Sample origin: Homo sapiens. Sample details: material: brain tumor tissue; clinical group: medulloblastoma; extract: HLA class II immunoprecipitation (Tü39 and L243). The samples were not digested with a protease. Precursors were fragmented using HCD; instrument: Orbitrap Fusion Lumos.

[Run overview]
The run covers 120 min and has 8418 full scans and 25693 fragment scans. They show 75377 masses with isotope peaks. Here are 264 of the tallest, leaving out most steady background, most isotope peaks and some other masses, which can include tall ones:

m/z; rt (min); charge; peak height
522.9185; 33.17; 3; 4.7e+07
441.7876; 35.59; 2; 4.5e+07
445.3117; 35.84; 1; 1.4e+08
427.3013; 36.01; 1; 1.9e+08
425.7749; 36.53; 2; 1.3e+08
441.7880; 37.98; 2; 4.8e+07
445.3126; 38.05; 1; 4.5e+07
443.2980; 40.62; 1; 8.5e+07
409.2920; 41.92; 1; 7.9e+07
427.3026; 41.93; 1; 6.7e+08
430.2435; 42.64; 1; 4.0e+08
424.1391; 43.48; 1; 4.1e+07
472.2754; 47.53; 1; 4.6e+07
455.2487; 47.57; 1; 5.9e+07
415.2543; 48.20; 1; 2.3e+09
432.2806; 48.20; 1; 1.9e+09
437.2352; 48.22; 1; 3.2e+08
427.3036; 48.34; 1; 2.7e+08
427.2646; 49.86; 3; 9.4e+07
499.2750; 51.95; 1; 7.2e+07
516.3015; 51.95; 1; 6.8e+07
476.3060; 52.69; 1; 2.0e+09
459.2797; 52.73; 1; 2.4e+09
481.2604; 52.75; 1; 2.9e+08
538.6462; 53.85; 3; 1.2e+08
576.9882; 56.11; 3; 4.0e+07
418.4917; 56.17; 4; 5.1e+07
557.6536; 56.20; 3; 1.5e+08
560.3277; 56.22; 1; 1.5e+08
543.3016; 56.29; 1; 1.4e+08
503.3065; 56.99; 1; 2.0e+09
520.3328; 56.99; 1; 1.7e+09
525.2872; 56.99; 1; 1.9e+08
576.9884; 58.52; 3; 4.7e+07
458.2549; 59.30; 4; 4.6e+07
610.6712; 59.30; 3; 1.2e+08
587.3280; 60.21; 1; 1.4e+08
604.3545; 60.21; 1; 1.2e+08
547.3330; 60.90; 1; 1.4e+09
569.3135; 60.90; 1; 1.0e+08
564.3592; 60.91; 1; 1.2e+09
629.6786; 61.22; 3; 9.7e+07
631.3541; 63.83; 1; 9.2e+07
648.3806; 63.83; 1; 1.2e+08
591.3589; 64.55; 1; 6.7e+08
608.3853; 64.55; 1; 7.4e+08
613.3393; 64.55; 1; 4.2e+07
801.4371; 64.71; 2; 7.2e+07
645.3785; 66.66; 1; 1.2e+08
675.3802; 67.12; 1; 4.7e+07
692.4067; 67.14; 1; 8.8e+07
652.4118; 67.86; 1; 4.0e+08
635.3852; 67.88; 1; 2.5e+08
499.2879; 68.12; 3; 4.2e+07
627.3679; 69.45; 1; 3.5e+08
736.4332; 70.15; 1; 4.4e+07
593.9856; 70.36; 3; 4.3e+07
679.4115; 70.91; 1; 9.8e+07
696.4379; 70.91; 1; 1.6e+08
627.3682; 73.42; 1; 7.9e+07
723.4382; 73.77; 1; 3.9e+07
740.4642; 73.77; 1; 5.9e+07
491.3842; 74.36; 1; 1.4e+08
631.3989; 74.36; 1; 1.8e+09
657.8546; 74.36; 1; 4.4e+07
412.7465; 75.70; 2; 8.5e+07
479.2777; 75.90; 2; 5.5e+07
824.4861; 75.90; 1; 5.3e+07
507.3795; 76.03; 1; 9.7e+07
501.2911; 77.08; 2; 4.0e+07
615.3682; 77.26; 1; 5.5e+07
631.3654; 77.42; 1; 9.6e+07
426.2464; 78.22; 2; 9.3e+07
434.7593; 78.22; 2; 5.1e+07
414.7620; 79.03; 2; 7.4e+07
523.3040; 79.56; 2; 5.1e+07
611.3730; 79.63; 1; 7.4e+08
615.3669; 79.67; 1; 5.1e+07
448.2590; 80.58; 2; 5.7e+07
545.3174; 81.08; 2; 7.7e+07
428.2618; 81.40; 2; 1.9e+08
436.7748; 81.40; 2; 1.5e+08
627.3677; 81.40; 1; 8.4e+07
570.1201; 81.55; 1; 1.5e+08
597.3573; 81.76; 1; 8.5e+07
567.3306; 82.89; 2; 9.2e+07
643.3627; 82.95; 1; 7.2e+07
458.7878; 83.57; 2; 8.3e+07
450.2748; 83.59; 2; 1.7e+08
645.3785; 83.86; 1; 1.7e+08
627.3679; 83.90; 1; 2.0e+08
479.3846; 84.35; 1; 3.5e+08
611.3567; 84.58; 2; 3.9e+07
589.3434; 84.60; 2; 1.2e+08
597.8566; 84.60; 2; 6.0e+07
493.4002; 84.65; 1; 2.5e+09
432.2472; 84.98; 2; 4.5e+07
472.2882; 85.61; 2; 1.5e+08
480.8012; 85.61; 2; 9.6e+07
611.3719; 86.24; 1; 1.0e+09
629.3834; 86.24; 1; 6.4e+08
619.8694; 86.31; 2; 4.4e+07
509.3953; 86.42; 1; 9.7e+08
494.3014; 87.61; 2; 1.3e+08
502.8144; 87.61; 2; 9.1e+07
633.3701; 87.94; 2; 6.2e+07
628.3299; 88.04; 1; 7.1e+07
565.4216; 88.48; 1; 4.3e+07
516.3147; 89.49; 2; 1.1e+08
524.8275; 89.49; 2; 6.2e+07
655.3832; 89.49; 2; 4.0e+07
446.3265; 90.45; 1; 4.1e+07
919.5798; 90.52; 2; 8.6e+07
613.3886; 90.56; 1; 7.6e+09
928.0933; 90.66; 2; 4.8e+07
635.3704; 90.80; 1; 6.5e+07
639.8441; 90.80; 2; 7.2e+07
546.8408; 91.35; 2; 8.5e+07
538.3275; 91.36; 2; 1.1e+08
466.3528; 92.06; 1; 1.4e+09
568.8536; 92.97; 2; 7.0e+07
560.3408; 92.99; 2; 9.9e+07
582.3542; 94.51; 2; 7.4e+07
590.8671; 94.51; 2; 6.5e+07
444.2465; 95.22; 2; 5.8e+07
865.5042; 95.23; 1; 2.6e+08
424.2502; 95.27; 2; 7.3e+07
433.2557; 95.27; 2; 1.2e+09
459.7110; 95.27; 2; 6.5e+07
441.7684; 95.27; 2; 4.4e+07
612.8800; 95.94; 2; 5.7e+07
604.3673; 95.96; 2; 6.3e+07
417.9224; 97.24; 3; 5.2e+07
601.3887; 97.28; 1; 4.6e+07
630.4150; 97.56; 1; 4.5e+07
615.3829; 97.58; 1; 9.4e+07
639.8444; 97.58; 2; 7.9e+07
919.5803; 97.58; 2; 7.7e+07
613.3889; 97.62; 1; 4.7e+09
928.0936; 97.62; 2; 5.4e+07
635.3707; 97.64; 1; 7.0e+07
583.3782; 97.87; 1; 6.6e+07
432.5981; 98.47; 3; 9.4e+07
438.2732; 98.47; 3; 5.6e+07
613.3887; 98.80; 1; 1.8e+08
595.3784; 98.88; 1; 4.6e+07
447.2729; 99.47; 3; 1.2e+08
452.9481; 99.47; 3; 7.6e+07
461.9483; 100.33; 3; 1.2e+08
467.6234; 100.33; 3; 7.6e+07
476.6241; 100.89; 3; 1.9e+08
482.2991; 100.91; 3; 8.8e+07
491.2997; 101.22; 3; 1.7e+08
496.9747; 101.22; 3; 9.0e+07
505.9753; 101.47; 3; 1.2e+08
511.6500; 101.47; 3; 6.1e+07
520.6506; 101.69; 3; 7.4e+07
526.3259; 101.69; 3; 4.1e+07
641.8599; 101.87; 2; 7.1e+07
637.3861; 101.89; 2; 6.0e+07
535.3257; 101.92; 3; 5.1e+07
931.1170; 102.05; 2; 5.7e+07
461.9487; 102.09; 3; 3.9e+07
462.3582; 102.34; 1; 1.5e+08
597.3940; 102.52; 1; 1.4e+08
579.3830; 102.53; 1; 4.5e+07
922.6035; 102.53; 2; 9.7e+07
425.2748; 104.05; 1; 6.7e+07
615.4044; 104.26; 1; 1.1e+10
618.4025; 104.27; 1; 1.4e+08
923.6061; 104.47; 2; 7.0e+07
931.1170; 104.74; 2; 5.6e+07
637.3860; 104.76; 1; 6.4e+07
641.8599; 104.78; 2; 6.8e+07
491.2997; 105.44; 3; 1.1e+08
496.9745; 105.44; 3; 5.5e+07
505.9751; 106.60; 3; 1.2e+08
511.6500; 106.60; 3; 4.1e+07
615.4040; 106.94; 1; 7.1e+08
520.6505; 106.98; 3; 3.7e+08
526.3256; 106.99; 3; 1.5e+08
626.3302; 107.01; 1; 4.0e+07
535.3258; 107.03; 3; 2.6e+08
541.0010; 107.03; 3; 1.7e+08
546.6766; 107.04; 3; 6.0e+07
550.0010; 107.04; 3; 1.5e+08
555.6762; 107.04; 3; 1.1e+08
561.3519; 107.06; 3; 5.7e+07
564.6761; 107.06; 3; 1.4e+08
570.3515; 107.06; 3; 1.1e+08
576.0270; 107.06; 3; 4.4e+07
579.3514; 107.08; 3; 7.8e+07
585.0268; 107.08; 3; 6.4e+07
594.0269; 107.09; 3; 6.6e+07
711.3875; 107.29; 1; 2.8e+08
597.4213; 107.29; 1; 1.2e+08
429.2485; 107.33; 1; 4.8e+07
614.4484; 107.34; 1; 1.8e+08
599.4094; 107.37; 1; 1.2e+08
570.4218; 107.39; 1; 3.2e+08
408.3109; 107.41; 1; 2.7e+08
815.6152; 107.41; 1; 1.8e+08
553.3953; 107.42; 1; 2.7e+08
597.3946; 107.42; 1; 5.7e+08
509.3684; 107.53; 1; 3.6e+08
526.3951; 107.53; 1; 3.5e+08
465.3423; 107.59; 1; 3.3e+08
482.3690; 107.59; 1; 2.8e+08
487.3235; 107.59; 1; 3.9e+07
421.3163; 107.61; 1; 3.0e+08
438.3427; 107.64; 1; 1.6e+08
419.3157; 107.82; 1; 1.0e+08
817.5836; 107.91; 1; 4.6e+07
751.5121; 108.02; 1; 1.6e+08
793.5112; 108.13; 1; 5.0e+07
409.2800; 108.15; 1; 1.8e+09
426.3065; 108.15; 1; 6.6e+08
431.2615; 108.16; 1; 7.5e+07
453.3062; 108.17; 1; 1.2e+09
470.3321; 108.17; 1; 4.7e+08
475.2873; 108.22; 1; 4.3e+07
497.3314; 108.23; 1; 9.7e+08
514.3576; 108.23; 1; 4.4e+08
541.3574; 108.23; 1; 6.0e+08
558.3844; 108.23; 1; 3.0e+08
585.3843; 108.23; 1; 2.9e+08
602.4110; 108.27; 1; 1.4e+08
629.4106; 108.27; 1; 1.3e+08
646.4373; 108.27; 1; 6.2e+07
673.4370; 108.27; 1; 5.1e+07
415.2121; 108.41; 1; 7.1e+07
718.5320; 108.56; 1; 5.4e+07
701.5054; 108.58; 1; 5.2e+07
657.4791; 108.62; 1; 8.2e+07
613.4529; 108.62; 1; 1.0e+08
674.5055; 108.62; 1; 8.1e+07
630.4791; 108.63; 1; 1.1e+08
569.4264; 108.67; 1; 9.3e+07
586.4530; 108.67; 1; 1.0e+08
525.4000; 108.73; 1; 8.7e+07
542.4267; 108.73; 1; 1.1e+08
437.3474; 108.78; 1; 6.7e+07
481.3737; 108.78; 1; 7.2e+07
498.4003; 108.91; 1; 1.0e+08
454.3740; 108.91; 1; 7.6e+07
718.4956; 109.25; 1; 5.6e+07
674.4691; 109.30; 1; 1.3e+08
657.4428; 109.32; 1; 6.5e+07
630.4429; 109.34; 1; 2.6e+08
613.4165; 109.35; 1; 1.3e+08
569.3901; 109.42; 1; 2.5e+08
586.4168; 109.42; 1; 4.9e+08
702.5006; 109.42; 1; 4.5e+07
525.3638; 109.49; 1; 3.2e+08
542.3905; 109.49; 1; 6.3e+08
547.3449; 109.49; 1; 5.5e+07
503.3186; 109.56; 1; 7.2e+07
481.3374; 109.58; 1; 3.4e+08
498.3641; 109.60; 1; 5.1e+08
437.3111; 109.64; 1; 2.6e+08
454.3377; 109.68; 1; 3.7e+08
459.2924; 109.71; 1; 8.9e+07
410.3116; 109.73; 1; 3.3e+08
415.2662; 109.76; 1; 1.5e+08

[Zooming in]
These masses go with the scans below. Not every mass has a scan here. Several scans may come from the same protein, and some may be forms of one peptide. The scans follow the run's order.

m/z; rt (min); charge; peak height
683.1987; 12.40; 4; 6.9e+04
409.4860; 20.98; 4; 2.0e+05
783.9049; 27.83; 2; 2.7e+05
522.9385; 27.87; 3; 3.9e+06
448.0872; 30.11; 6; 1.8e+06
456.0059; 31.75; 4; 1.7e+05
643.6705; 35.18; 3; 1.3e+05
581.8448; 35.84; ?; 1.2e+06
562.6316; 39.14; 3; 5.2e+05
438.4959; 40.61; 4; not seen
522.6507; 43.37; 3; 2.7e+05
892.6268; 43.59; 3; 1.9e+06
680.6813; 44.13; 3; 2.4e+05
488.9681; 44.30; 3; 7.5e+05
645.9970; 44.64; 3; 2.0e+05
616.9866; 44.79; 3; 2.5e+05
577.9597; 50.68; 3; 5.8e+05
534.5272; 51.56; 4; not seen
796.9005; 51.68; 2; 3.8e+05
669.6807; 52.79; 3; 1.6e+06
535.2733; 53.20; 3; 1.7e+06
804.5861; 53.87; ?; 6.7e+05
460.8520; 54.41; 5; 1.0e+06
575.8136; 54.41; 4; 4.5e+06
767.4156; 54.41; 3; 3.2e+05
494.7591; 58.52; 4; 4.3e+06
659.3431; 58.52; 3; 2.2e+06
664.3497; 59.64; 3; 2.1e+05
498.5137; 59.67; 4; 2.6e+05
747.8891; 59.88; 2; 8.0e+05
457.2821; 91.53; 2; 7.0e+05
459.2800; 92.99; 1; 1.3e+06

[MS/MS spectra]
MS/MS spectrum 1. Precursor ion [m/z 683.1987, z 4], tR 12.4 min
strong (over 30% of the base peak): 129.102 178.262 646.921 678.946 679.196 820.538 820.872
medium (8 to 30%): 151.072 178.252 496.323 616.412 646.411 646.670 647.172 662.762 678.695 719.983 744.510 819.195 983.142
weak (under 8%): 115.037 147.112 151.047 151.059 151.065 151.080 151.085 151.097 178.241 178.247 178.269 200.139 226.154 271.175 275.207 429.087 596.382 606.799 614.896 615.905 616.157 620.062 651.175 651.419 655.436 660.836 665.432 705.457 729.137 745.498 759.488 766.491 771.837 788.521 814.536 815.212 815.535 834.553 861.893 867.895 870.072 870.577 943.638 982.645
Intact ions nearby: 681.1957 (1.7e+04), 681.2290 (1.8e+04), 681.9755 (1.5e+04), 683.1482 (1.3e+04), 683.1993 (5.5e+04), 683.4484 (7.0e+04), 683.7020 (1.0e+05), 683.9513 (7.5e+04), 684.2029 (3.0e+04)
Peak identities: none made
Likeliest peptide: no peptide assigned

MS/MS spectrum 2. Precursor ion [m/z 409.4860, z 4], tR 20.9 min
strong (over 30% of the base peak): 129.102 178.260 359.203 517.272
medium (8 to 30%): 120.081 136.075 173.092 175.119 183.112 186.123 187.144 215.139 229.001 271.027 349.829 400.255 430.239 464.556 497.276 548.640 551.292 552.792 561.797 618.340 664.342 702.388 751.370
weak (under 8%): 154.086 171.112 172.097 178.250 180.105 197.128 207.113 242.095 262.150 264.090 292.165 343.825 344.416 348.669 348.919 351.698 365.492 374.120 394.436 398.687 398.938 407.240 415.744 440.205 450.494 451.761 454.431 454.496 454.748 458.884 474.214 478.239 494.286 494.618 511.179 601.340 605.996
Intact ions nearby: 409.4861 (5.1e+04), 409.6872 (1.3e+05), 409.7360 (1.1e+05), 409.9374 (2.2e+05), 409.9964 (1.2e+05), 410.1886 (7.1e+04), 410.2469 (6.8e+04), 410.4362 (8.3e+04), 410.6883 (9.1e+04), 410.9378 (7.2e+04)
Peak identities: imm(Y) at 136.075, y1 at 175.119, y3++ at 180.105, b2 at 186.123, y2 at 262.150, y5-H2O++ at 292.165, y6++ at 351.698, y3 at 359.203, b4 at 400.255, y7++ at 415.744, y8++ at 497.276, y9-H2O++ at 552.792, y9++ at 561.797, y5 at 601.340, y10++ at 618.340, y6 at 702.388
Likeliest peptide: GKTIIEYKTNKPSR (prob. 0.99)

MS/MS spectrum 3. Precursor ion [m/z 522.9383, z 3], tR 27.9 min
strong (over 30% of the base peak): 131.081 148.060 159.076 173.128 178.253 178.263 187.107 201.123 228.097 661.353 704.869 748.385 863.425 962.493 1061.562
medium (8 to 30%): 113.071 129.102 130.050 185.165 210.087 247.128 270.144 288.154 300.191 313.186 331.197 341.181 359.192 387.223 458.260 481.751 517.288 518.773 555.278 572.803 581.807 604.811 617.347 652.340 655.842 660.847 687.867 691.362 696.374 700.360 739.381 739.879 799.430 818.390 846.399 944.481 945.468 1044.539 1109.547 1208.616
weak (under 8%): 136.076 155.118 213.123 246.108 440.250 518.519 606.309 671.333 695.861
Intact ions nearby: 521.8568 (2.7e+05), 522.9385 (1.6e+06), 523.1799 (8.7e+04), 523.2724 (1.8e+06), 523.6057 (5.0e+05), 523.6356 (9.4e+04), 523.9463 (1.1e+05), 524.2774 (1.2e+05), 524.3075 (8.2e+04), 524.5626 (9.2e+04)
Peak identities: y1-H2O at 130.050, a2 at 131.081, imm(Y) at 136.076, y1 at 148.060, b2 at 159.076, int. SI-CO at 173.128, int. SI at 201.123, b3-H2O at 228.097, b3 at 246.108, y2 at 247.128, int. SSI-H2O at 270.144, int. SSI at 288.154, int. SIV at 300.191, a4 at 331.197, b4-H2O at 341.181, b4 at 359.192, int. SSIV at 387.223, b5-H2O at 440.250, b5 at 458.260, y9++ at 555.278, y10++ at 604.811, b12++ at 660.847, y11++ at 661.353, y12-H2O++ at 695.861, y12++ at 704.869, y13-H2O++ at 739.381, y13-NH3++ at 739.879, y13++ at 748.385, y7 at 818.390, y9 at 1109.547, y10 at 1208.616
Likeliest peptide: ASSIVYKKEGEQVE (prob. 0.99)

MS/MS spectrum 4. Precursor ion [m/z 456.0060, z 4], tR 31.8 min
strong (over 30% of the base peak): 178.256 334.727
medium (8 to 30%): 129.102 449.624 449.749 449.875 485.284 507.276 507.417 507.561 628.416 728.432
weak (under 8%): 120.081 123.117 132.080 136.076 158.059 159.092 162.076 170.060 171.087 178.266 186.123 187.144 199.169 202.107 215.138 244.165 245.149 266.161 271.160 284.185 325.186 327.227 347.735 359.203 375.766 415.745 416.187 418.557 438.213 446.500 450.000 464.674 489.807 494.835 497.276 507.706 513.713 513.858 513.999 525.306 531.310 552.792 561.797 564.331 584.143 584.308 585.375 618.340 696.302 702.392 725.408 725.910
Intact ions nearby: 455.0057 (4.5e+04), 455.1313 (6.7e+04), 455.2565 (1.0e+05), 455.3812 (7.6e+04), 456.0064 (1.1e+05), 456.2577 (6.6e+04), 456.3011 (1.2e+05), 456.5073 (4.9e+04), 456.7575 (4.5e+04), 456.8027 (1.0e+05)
Against scan 2, the neutral mass is about 186.08 Da heavier. Recurring here: scan 2's y3, y6, y7++, y8++, y9++ and y10++.
Peak identities: imm(Y) at 136.076, imm(W) at 159.092, y3 at 359.203, y7++ at 415.745, y8++ at 497.276, y9-H2O++ at 552.792, y9++ at 561.797, y5-NH3 at 584.308, y10++ at 618.340, y6 at 702.392, y12++ at 725.408, y12++ 13C at 725.910
Likeliest peptide: WGKTIIEYKTNKPSR (prob. 0.90)

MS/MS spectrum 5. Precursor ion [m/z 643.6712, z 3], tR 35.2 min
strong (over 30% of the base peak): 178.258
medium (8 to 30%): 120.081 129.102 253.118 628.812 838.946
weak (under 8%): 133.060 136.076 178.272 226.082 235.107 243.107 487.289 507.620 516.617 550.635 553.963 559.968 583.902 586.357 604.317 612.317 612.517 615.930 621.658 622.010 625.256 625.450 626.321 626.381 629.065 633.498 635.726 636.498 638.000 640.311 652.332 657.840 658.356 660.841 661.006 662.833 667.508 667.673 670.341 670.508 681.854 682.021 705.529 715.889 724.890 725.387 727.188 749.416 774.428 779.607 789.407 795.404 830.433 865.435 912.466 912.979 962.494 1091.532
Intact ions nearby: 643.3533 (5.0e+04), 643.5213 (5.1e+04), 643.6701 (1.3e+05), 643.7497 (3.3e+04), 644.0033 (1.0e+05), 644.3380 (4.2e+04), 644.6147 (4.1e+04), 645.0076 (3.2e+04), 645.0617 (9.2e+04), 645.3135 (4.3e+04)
Peak identities: imm(F) at 120.081, imm(Y) at 136.076, y2-H2O at 235.107, y2 at 253.118, b5 at 487.289, b6 at 586.357, precursor-NH3+++ at 638.000, b13-H2O++ at 715.889, b13++ at 724.890, b13++ 13C at 725.387, b7 at 749.416, b14++ at 774.428, b15-NH3++ at 830.433, b15++ at 838.946, y15++ at 865.435, b16++ at 912.466
Likeliest peptide: KASSIVYKKEGEQVEFS (prob. 0.99)

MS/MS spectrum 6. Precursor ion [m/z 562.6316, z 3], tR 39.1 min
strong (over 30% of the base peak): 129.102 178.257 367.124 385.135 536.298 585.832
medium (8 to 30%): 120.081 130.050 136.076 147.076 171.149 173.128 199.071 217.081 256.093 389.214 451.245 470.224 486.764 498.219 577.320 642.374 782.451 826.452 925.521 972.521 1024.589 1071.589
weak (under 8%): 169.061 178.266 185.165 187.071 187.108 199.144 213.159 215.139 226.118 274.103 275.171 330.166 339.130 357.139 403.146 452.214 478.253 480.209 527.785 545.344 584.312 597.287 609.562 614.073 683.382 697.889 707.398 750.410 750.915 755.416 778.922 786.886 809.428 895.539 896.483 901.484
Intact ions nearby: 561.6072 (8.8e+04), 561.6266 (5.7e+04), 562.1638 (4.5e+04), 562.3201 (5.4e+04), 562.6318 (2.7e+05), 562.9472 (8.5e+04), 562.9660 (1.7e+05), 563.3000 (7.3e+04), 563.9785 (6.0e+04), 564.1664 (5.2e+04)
Peak identities: y1-NH3 at 130.050, y1 at 147.076, b2-H2O at 169.061, int. VV-CO at 171.149, int. IV-CO at 185.165, b2 at 187.071, int. SE-H2O at 199.071, int. VV at 199.144, int. IV at 213.159, int. SE at 217.081, b3-H2O at 256.093, b3 at 274.103, y2 at 275.171, int. SEI at 330.166, b4-H2O at 385.135, y3 at 389.214, b4 at 403.146, y8++ at 451.245, y9-NH3++ at 478.253, y9++ at 486.764, b5-H2O at 498.219, y10-NH3++ at 527.785, y10++ at 536.298, y11-NH3++ at 577.320, y11++ at 585.832, b6-H2O at 597.287, y12++ at 642.374, y13-H2O++ at 697.889, y14++ at 750.410, y14++ 13C at 750.915, y15++ at 778.922, y7-H2O at 826.452, y8 at 901.484, y9 at 972.521, y10 at 1071.589
Likeliest peptide: EGSEIVVAGRIADNKQ (prob. 0.99)

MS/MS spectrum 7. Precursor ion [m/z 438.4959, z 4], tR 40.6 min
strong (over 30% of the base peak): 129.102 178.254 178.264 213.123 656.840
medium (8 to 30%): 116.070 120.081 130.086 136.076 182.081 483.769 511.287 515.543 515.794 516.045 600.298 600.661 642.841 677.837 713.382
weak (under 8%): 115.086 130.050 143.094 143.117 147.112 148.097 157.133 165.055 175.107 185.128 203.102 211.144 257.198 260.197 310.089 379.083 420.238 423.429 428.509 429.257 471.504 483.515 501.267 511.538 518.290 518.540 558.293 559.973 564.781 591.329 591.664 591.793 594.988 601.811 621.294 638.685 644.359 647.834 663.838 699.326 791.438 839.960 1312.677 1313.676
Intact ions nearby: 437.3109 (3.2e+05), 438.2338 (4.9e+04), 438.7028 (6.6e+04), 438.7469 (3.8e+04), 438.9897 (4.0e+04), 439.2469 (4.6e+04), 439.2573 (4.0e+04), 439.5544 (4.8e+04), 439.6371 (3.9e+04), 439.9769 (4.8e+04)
Peak identities: y1 at 116.070, b2++ at 129.102, y2 at 213.123, b2 at 257.198, b4 at 501.267, b10++ at 564.781, b11++ at 600.298, b12-H2O++ at 647.834, b12++ at 656.840, b13++ at 713.382, b12 at 1312.677, b12 13C at 1313.676
Likeliest peptide: KKDEPKSGEEALIIPP (prob. 0.99)

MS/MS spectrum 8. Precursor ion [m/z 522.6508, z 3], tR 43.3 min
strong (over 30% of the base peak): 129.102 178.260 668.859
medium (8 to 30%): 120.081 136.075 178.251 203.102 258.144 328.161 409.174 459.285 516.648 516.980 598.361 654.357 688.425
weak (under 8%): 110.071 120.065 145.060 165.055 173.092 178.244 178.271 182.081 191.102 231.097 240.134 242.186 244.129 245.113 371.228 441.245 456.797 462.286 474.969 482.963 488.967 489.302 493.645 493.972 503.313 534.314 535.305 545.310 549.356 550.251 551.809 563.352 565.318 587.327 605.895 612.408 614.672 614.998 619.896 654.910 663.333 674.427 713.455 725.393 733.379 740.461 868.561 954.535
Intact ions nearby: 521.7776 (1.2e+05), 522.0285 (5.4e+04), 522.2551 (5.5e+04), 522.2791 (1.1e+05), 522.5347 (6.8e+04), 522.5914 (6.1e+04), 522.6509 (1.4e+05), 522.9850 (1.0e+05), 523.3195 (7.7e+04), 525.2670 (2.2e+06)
Peak identities: imm(H) at 110.071, y1 at 120.065, b2 at 145.060, y2-H2O at 173.092, y2 at 191.102, b3-H2O at 240.134, b3 at 258.144, y3 at 328.161, b4 at 371.228, y4 at 441.245, b9++ at 456.797, precursor-H2O+++ at 516.648, precursor-NH3+++ at 516.980, y10++ at 534.314, b11++ at 563.352, y11++ at 598.361, b6 at 612.408, b12++ at 619.896, y6 at 654.357, b13++ at 688.425, b7 at 713.455, y7 at 725.393, y9 at 954.535
Likeliest peptide: SGLLKLTKANVIHAT (prob. 0.99)

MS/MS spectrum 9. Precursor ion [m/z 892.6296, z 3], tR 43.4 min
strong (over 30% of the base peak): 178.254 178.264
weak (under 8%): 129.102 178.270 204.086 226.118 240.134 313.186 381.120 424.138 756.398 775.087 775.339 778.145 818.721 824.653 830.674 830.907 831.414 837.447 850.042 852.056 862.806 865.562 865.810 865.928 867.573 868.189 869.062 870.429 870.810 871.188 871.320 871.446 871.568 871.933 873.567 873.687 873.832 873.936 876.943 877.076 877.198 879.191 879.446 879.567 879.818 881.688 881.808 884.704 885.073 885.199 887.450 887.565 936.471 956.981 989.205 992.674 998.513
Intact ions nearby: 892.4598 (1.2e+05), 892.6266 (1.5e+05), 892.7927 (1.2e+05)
Peak identities: none made
Likeliest peptide: unknown

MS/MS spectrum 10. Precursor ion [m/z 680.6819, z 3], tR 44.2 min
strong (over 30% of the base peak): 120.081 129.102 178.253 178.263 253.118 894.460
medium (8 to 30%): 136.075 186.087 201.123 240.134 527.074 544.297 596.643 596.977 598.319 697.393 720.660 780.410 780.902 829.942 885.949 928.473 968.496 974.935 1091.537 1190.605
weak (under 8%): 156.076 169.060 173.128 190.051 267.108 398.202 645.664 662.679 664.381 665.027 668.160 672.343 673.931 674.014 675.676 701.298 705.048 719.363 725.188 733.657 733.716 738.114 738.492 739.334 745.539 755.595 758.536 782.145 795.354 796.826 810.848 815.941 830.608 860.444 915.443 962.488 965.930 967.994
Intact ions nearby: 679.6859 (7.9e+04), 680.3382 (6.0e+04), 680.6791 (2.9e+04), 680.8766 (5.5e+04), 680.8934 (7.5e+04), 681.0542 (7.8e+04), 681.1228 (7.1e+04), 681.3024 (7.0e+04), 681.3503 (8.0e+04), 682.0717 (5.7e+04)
Compared with scan 5, the neutral mass is about 111.03 Da heavier. Shared peaks include that scan's y2. Shifted by that mass, divided by the ion's charge: that scan's b5 to 598.319 (b6 here), b6 to 697.393 (b7 here), b7 to 860.444 (b8 here), b13++ to 780.410 (b14++ here), b14++ to 829.942 (b15++ here).
Peak identities: imm(F) at 120.081, imm(Y) at 136.075, b2 at 240.134, y2 at 253.118, b4 at 398.202, b6 at 598.319, b7 at 697.393, b14++ at 780.410, y7 at 795.354, b15++ at 829.942, b8 at 860.444, b16-NH3++ at 885.949, b16++ at 894.460, b17++ at 967.994, b17++ 13C at 968.496
Likeliest peptide: [-17.0265]-QKASSIVYKKEGEQVEFS (prob. 0.99)

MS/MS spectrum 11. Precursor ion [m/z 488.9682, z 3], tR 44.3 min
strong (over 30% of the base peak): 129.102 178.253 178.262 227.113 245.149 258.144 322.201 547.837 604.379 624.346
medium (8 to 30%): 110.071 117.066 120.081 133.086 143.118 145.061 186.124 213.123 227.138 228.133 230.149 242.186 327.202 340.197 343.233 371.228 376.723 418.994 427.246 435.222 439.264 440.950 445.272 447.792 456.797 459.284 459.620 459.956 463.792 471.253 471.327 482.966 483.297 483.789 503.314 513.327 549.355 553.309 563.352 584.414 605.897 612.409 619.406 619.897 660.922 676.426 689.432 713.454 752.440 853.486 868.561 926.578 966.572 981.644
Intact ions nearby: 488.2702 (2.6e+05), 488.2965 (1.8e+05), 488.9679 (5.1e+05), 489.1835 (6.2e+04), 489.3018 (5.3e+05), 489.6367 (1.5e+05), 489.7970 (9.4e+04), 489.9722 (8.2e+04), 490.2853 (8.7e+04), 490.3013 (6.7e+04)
Against scan 8, the neutral mass is about 101.05 Da lighter. Shared peaks include that scan's b2, b3, b4, b6, b7, b9++, b11++ and b12++. Shifted by that mass: that scan's y3 to 227.113 (y2 here), y4 to 340.197 (y3 here), y6 to 553.309 (y5 here), y7 to 624.346 (y6 here), y9 to 853.486 (y8 here).
Peak identities: imm(H) at 110.071, a2 at 117.066, b2 at 145.061, y2 at 227.113, a3 at 230.149, int. LK at 242.186, b3 at 258.144, int. NVI at 327.202, y3 at 340.197, a4 at 343.233, b4 at 371.228, y7++ at 376.723, y8++ at 427.246, y4 at 439.264, y12+++ at 440.950, b9-H2O++ at 447.792, b9++ at 456.797, y13+++ at 459.956, int. KLTK at 471.327, precursor-H2O+++ at 482.966, precursor-NH3+++ at 483.297, y9++ at 483.789, y10++ at 547.837, y5 at 553.309, b11++ at 563.352, a6 at 584.414, y11++ at 604.379, b6 at 612.409, b12++ at 619.897, y6 at 624.346, y12++ at 660.922, y13++ at 689.432, b7 at 713.454, y7 at 752.440, y8 at 853.486, y9 at 966.572
Likeliest peptide: SGLLKLTKANVIHA (prob. 0.99)

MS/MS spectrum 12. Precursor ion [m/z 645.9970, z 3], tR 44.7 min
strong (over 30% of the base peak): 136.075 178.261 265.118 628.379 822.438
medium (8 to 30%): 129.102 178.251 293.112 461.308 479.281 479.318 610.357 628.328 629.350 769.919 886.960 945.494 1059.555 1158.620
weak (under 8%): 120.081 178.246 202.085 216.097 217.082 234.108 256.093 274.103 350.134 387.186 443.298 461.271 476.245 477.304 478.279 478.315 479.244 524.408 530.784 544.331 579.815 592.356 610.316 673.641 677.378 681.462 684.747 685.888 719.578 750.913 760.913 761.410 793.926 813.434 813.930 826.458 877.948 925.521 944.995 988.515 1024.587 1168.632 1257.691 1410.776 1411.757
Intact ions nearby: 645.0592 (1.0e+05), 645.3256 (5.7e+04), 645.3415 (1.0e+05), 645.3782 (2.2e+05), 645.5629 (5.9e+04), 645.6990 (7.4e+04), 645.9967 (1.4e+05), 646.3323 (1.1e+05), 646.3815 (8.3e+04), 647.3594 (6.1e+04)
Peak identities: imm(Y) at 136.075, y2-H2O at 216.097, y2-NH3 at 217.082, y2 at 234.108, int. EGS-H2O at 256.093, a2 at 265.118, int. EGS at 274.103, b2 at 293.112, b3 at 350.134, int. GSEI at 387.186, y4 at 476.245, y11++ at 579.815, y12++ at 629.350, y13-NH3++ at 677.378, y13++ at 685.888, y15++ at 793.926, y16-H2O++ at 813.434, y16-NH3++ at 813.930, y16++ at 822.438, y17-H2O++ at 877.948, y17++ at 886.960, y9 at 988.515, y10 at 1059.555, y11 at 1158.620, y12 at 1257.691
Likeliest peptide: YEGSEIVVAGRIADNKQS (prob. 0.99)

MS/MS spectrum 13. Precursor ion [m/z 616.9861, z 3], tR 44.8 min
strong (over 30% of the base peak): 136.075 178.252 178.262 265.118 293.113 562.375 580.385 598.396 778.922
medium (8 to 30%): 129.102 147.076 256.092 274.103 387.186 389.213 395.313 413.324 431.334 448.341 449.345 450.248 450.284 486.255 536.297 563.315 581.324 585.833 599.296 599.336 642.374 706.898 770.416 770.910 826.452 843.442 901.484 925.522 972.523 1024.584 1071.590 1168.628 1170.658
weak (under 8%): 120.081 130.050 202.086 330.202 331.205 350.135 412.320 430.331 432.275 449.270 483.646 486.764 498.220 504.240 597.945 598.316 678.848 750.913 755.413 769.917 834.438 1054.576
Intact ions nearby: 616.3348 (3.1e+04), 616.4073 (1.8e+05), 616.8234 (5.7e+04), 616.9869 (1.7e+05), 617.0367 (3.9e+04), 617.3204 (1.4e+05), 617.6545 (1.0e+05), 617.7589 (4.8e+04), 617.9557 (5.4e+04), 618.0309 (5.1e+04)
Relative to scan 12, this peptide measures about 87.03 Da lighter. Shared peaks include scan 12's b2 and b3. Shifted by that mass: that scan's y2 to 147.076 (y1 here), y4 to 389.213 (y3 here), y9 to 901.484 (y8 here), y10 to 972.523 (y9 here), y11 to 1071.590 (y10 here).
Peak identities: y1-NH3 at 130.050, imm(Y) at 136.075, y1 at 147.076, int. EGS-H2O at 256.092, a2 at 265.118, int. EGS at 274.103, b2 at 293.113, b3 at 350.135, int. GSEI at 387.186, y3 at 389.213, y9++ at 486.764, y4 at 504.240, y10++ at 536.297, y11++ at 585.833, y12++ at 642.374, y13++ at 706.898, y15-H2O++ at 769.917, y15-NH3++ at 770.416, y15++ at 778.922, y7-H2O at 826.452, y16-H2O++ at 834.438, y16++ at 843.442, y8 at 901.484, y9 at 972.523, y10 at 1071.590, y11 at 1170.658
Likeliest peptide: YEGSEIVVAGRIADNKQ (prob. 0.99)

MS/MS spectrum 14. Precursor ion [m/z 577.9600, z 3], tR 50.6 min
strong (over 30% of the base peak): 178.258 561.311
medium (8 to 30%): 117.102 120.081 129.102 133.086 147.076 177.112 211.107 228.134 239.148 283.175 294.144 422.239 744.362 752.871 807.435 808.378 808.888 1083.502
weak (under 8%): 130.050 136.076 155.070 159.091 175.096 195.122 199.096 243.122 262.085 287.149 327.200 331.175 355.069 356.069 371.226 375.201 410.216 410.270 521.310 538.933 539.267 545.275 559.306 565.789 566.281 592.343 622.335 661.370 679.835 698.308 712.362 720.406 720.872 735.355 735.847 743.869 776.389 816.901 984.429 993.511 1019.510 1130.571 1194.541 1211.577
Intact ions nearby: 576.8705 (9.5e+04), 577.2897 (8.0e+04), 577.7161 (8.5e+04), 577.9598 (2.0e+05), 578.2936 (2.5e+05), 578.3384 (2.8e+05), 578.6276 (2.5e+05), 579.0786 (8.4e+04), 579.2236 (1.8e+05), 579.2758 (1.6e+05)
Peak identities: imm(F) at 120.081, y1-NH3 at 130.050, y1 at 147.076, imm(W) at 159.091, b2-NH3 at 211.107, b2 at 228.134, y2 at 294.144, y3 at 422.239, y4 at 521.310, y9++ at 565.789, y5 at 592.343, y10++ at 622.335, y6 at 720.406, y12-CH4SO++ at 720.872, y12-H2O++ at 743.869, y12-NH3++ at 744.362, y12++ at 752.871, y7 at 807.435, y13++ at 816.901, y8 at 993.511, y9 at 1130.571, b10-NH3 at 1194.541
Likeliest peptide: VQNM[+15.9949]LHWSQAVKFQ (prob. 0.99)

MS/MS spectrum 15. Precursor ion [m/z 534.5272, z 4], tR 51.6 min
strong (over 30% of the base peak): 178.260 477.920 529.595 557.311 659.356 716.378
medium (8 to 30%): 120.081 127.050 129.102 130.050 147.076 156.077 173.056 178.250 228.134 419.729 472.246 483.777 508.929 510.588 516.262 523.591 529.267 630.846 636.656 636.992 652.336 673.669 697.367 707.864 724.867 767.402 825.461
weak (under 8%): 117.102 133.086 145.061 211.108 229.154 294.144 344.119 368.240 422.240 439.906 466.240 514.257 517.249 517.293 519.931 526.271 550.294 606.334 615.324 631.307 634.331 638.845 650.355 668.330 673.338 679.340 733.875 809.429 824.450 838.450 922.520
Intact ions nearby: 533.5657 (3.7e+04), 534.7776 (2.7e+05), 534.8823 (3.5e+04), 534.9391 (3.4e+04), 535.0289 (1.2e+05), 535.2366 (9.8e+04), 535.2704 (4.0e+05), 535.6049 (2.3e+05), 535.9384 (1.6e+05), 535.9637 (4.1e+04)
Compared with scan 14, the neutral mass is about 403.22 Da heavier. Shared peaks include scan 14's b2, y1, y2 and y3. Moved by the same mass, divided by the ion's charge: that scan's y9++ to 767.402 (y12++ here).
Peak identities: imm(F) at 120.081, y1-NH3 at 130.050, y1 at 147.076, b2-NH3 at 211.108, b2 at 228.134, y2 at 294.144, y3 at 422.240, b13+++ at 529.267, y4 at 550.294, y15+++ at 636.656, y15+++ 13C at 636.992, y16+++ at 679.340, y5 at 697.367, y12++ at 767.402, y6 at 825.461
Likeliest peptide: VQNM[+15.9949]LHWSQAVKFQKFQ (prob. 0.99)

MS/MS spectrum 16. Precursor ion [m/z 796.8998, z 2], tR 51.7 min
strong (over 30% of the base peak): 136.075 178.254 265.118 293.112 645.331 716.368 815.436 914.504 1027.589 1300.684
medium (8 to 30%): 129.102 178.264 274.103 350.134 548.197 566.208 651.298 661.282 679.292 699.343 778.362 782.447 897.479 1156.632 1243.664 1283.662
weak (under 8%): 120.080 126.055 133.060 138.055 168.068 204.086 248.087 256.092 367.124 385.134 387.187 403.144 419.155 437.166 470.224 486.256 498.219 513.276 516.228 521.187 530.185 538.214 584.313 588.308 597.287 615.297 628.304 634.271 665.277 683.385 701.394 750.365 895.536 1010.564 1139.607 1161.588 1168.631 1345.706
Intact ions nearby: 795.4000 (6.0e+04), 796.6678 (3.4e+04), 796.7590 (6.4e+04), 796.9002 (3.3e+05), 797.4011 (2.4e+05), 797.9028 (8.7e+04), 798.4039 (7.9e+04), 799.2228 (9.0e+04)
Relative to scan 13, this peptide measures about 256.15 Da lighter. The peaks in common include that scan's b2 and b3. Shifted by that mass: scan 13's y3 to 133.060 (y1 here), y4 to 248.087 (y2 here), y8 to 645.331 (y6 here), y9 to 716.368 (y7 here), y10 to 815.436 (y8 here).
Peak identities: y1 at 133.060, imm(Y) at 136.075, y2 at 248.087, int. EGS-H2O at 256.092, a2 at 265.118, int. EGS at 274.103, b2 at 293.112, b3 at 350.134, int. GSEI at 387.187, int. EGSE at 403.144, b4-H2O at 419.155, b4 at 437.166, a5 at 538.214, b5-H2O at 548.197, b5 at 566.208, y5 at 588.308, y6-NH3 at 628.304, y6 at 645.331, a6 at 651.298, b6-H2O at 661.282, b6 at 679.292, y7-NH3 at 699.343, y7 at 716.368, a7 at 750.365, b7 at 778.362, y8 at 815.436, y9-NH3 at 897.479, y9 at 914.504, y10-NH3 at 1010.564, y10 at 1027.589, y11-NH3 at 1139.607, y11 at 1156.632, b11 at 1161.588, y12 at 1243.664, y13-NH3 at 1283.662, y13 at 1300.684, b13 at 1345.706
Likeliest peptide: YEGSEIVVAGRIADN (prob. 0.99)

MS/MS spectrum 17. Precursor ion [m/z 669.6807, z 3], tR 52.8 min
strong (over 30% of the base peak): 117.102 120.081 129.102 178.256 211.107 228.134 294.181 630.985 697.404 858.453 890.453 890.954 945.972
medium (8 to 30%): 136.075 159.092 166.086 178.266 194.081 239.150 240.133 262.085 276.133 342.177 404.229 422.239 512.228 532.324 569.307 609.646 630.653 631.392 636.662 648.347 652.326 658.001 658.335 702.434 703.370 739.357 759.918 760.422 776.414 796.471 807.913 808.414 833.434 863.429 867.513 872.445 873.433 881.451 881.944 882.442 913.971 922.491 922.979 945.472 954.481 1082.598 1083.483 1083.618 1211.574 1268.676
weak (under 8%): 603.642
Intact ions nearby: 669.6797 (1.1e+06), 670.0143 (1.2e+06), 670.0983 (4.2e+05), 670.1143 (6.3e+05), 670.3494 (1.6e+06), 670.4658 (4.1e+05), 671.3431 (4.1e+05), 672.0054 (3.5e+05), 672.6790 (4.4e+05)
Against scan 15, this peptide measures about 128.06 Da lighter. The peaks in common include that scan's b2. Shifted by that mass: scan 15's y2 to 166.086 (y1 here), y3 to 294.181 (y2 here), y4 to 422.239 (y3 here), y5 to 569.307 (y4 here), y6 to 697.404 (y5 here).
Peak identities: imm(F) at 120.081, imm(W) at 159.092, y1 at 166.086, b2-NH3 at 211.107, b2 at 228.134, int. NM[+15.9949] at 262.085, int. FQ at 276.133, y2 at 294.181, b3 at 342.177, y3-H2O at 404.229, y3 at 422.239, int. NM[+15.9949]LH at 512.228, int. KFQK at 532.324, y4 at 569.307, precursor-CH4SO+++ at 648.347, y5 at 697.404, y11++ at 703.370, b6 at 739.357, y12++ at 759.918, y12++ 13C at 760.422, y6 at 796.471, y13++ at 833.434, y14-CH4SO++ at 858.453, y7 at 867.513, y14-H2O++ at 881.451, y14-NH3++ at 881.944, y14-NH3++ 13C at 882.442, y14++ at 890.453, y14++ 13C at 890.954, y15-H2O++ at 945.472, y15-NH3++ at 945.972, y15++ at 954.481, y9 at 1082.598, y10 at 1268.676
Likeliest peptide: VQNM[+15.9949]LHWSQAVKFQKF (prob. 0.99)

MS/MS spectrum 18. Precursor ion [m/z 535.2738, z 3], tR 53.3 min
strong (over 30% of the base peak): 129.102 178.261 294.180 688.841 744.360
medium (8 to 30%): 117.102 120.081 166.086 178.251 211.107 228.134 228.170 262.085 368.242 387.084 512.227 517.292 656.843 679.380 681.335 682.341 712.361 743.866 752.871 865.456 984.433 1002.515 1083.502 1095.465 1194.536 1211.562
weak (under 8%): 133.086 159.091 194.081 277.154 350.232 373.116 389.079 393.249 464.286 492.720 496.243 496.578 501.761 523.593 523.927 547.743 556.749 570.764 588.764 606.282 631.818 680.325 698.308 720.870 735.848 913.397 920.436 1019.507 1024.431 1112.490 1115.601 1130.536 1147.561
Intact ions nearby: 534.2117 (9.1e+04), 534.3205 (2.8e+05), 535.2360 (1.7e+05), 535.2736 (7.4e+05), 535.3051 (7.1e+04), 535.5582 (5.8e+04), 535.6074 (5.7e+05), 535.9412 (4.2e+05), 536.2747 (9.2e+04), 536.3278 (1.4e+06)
Against scan 14, the neutral mass is about 128.06 Da lighter. Recurring here: scan 14's b2. Shifted by that mass: that scan's y2 to 166.086 (y1 here), y3 to 294.180 (y2 here), y4 to 393.249 (y3 here), y5 to 464.286 (y4 here), y7 to 679.380 (y6 here).
Peak identities: imm(F) at 120.081, imm(W) at 159.091, y1 at 166.086, b2-NH3 at 211.107, b2 at 228.134, int. VK at 228.170, int. NM[+15.9949] at 262.085, y2-NH3 at 277.154, y2 at 294.180, y3 at 393.249, y4 at 464.286, y8++ at 501.761, int. NM[+15.9949]LH at 512.227, b9++ at 570.764, b10++ at 606.282, y10++ at 631.818, y11-CH4SO++ at 656.843, y6 at 679.380, y11-NH3++ at 680.325, y11++ at 688.841, y12-CH4SO++ at 720.870, y12-H2O++ at 743.866, y12-NH3++ at 744.360, y12++ at 752.871, y7 at 865.456, y8 at 1002.515, y9 at 1115.601, b10-CH4SO at 1147.561, b10-NH3 at 1194.536, b10 at 1211.562
Likeliest peptide: VQNM[+15.9949]LHWSQAVKF (prob. 0.99)

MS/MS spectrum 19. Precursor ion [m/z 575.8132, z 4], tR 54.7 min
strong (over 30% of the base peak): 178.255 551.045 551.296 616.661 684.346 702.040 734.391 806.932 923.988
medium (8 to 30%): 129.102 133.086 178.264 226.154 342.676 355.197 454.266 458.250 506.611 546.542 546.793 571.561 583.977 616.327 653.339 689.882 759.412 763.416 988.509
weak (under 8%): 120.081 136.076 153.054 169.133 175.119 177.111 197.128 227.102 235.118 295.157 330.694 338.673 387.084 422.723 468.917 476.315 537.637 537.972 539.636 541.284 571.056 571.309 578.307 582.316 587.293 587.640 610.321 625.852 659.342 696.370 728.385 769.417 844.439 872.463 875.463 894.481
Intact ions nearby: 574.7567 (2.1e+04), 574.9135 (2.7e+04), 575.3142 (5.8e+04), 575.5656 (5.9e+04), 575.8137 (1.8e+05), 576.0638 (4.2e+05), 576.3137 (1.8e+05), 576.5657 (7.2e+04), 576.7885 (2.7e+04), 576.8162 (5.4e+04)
Peak identities: imm(F) at 120.081, a2 at 169.133, y1 at 175.119, b2 at 197.128, int. PK at 226.154, int. EP at 227.102, int. PH at 235.118, y5++ at 342.676, int. PKE at 355.197, b4 at 454.266, y3 at 458.250, b14+++ at 539.636, y18++++ at 551.045, y18++++ 13C at 551.296, precursor-H2O++++ at 571.309, precursor-NH3++++ at 571.561, y14+++ at 583.977, y4 at 587.293, y15+++ at 616.327, y15+++ 13C at 616.661, y10++ at 625.852, y16+++ at 659.342, y5 at 684.346, y11++ at 689.882, y17+++ at 702.040, y18+++ at 734.391, y12++ at 763.416, y13++ at 806.932, y14++ at 875.463, y7 at 894.481, y15++ at 923.988, y16++ at 988.509
Likeliest peptide: VPKEPHSFQSRLPLPEPWR (prob. 0.99)

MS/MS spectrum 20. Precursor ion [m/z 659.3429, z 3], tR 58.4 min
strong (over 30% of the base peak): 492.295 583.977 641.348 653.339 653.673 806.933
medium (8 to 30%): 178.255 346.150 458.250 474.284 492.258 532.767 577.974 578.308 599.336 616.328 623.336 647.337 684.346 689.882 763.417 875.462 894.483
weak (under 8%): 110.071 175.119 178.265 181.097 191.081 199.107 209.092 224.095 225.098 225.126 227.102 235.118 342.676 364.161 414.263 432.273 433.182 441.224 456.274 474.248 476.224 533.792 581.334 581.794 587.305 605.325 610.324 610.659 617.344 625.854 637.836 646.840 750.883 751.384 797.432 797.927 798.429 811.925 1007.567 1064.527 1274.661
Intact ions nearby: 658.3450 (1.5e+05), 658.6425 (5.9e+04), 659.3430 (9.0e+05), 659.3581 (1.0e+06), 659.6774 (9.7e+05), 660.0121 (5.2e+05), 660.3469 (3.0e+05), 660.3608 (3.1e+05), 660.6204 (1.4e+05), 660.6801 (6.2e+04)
Compared with scan 19, the neutral mass is about 324.22 Da lighter. Shared peaks include that scan's y7, y10++, y11++, y12++, y13++, y14++, y14+++ and y15+++.
Peak identities: imm(H) at 110.071, y1 at 175.119, a2 at 199.107, b2-H2O at 209.092, int. HS at 225.098, b2 at 227.102, int. PH at 235.118, y5++ at 342.676, b3-H2O at 346.150, b3 at 364.161, b4-H2O at 433.182, y3-NH3 at 441.224, y3 at 458.250, b8-H2O++ at 476.224, b9-H2O++ at 532.767, y14+++ at 583.977, y15+++ at 616.328, y10-NH3++ at 617.344, y10++ at 625.854, b11-H2O++ at 637.836, b11++ at 646.840, precursor-H2O+++ at 653.339, precursor-NH3+++ at 653.673, y5 at 684.346, y11++ at 689.882, b13-H2O++ at 750.883, b13-H2O++ 13C at 751.384, y12++ at 763.417, y6 at 797.432, y13-H2O++ at 797.927, y13-H2O++ 13C at 798.429, y13++ at 806.933, y14++ at 875.462, y7 at 894.483, y8 at 1007.567, b9-H2O at 1064.527, b11-H2O at 1274.661
Likeliest peptide: EPHSFQSRLPLPEPWR (prob. 0.99)

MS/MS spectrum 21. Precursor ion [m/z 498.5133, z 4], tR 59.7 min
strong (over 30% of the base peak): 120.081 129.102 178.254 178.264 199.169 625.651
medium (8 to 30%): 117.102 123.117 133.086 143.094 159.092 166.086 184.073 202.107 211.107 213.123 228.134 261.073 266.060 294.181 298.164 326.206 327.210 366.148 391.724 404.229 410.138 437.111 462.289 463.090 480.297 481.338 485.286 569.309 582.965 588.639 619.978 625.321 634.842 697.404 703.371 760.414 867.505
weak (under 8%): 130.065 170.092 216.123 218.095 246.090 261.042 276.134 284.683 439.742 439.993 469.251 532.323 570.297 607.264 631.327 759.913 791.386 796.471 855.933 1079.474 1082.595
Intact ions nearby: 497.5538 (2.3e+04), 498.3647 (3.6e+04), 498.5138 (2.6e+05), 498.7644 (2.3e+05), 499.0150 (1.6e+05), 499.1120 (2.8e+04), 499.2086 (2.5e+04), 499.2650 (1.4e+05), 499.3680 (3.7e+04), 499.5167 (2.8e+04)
Compared with scan 17, the neutral mass is about 16.00 Da lighter. The peaks in common include scan 17's y2, y4, y5, y6, y7, y9, y11++ and y12++.
Peak identities: imm(F) at 120.081, imm(W) at 159.092, y1 at 166.086, b2-NH3 at 211.107, b2 at 228.134, y2 at 294.181, y3-H2O at 404.229, y11+++ at 469.251, int. KFQK at 532.323, y4 at 569.309, y14+++ at 588.639, y15+++ at 631.327, y10++ at 634.842, y5 at 697.404, y11++ at 703.371, y12++ at 759.913, y12++ 13C at 760.414, y6 at 796.471, y7 at 867.505, y9 at 1082.595
Likeliest peptide: VQNMLHWSQAVKFQKF (prob. 0.99)

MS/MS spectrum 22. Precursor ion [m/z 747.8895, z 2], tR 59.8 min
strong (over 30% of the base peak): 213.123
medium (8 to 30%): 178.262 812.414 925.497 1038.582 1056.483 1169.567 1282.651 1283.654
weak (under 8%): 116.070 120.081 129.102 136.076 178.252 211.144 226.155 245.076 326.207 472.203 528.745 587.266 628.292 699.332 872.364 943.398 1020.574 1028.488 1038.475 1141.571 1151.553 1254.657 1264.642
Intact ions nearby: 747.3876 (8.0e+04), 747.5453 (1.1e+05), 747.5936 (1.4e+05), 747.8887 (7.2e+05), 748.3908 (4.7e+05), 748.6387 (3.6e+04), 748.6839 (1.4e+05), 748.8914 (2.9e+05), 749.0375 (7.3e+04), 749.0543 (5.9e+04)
Against scan 7, the neutral mass is about 256.19 Da lighter. Shared peaks include scan 7's y1 and y2. Shifted by that mass, divided by the ion's charge: scan 7's b4 to 245.076 (b2 here), b11++ to 472.203 (b9++ here), b12 to 1056.483 (b10 here), b12++ to 528.745 (b10++ here).
Peak identities: y1 at 116.070, int. IP at 211.144, y2 at 213.123, int. PK at 226.155, b2 at 245.076, y3 at 326.207, b9++ at 472.203, b10++ at 528.745, int. PKSGEE at 628.292, b8 at 872.364, b9 at 943.398, a10 at 1028.488, b10-H2O at 1038.475, b10 at 1056.483, a11 at 1141.571, b11-H2O at 1151.553, b11 at 1169.567, a12 at 1254.657, b12-H2O at 1264.642, b12 at 1282.651, b12 13C at 1283.654
Likeliest peptide: DEPKSGEEALIIPP (prob. 0.99)

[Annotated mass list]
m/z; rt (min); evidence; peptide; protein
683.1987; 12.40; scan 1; unlabelled; -
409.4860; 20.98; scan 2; GKTIIEYKTNKPSR; COL1A2
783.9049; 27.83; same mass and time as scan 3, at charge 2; ASSIVYKKEGEQVE; CD4
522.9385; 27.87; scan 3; ASSIVYKKEGEQVE; CD4
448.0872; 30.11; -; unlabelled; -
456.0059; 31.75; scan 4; WGKTIIEYKTNKPSR; COL1A2
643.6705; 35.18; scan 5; KASSIVYKKEGEQVEFS; CD4
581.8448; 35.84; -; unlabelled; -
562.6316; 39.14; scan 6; EGSEIVVAGRIADNKQ; ITIH1
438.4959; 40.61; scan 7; KKDEPKSGEEALIIPP; ITM2B
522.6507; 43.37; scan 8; SGLLKLTKANVIHAT; PCYOX1L
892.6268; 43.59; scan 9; unlabelled; -
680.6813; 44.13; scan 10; [-17.0265]-QKASSIVYKKEGEQVEFS; CD4
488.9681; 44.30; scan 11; SGLLKLTKANVIHA; PCYOX1L
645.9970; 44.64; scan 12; YEGSEIVVAGRIADNKQS; ITIH1
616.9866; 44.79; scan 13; YEGSEIVVAGRIADNKQ; ITIH1
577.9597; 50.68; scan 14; VQNM[+15.9949]LHWSQAVKFQ; LIPA
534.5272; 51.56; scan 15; VQNM[+15.9949]LHWSQAVKFQKFQ; LIPA
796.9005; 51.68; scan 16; YEGSEIVVAGRIADN; ITIH1
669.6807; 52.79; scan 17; VQNM[+15.9949]LHWSQAVKFQKF; LIPA
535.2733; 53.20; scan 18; VQNM[+15.9949]LHWSQAVKF; LIPA
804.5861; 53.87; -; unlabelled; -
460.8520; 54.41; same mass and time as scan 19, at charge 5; VPKEPHSFQSRLPLPEPWR; MYG1
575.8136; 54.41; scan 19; VPKEPHSFQSRLPLPEPWR; MYG1
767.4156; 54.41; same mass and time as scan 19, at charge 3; VPKEPHSFQSRLPLPEPWR; MYG1
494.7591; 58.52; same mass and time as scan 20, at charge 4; EPHSFQSRLPLPEPWR; MYG1
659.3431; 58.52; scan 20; EPHSFQSRLPLPEPWR; MYG1
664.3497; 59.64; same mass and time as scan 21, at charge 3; VQNMLHWSQAVKFQKF; LIPA
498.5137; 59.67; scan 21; VQNMLHWSQAVKFQKF; LIPA
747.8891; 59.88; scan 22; DEPKSGEEALIIPP; ITM2B
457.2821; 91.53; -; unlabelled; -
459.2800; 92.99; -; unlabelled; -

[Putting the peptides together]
- Scans 2 and 4: 2 peptides of Collagen alpha-2(I) chain (COL1A2, P08123). These scans cover residues 1324-1338 of its 1366 residues.
- Scans 3, 5 and 10: 3 peptides of T-cell surface glycoprotein CD4 (CD4, P01730). These scans cover residues 205-222 of its 458 residues.
- Scans 6, 12, 13 and 16: 4 peptides of Inter-alpha-trypsin inhibitor heavy chain H1 (ITIH1, P19827). These scans cover residues 504-521 of its 911 residues.
- Scans 7 and 22: 2 peptides of Integral membrane protein 2B (ITM2B, Q9Y287). These scans cover residues 16-31 of its 266 residues.
- Scans 8 and 11: 2 peptides of Prenylcysteine oxidase 1-like (PCYOX1L, Q8NBM8). These scans cover residues 251-265 of its 494 residues.
- Scans 14, 15, 17, 18 and 21: 4 peptides of Lysosomal acid lipase/cholesteryl ester hydrolase (LIPA, P38571). These scans cover residues 290-306 of its 399 residues.
- Scans 19 and 20: 2 peptides of MYG1 exonuclease (MYG1, Q9HB07). These scans cover residues 306-324 of its 376 residues.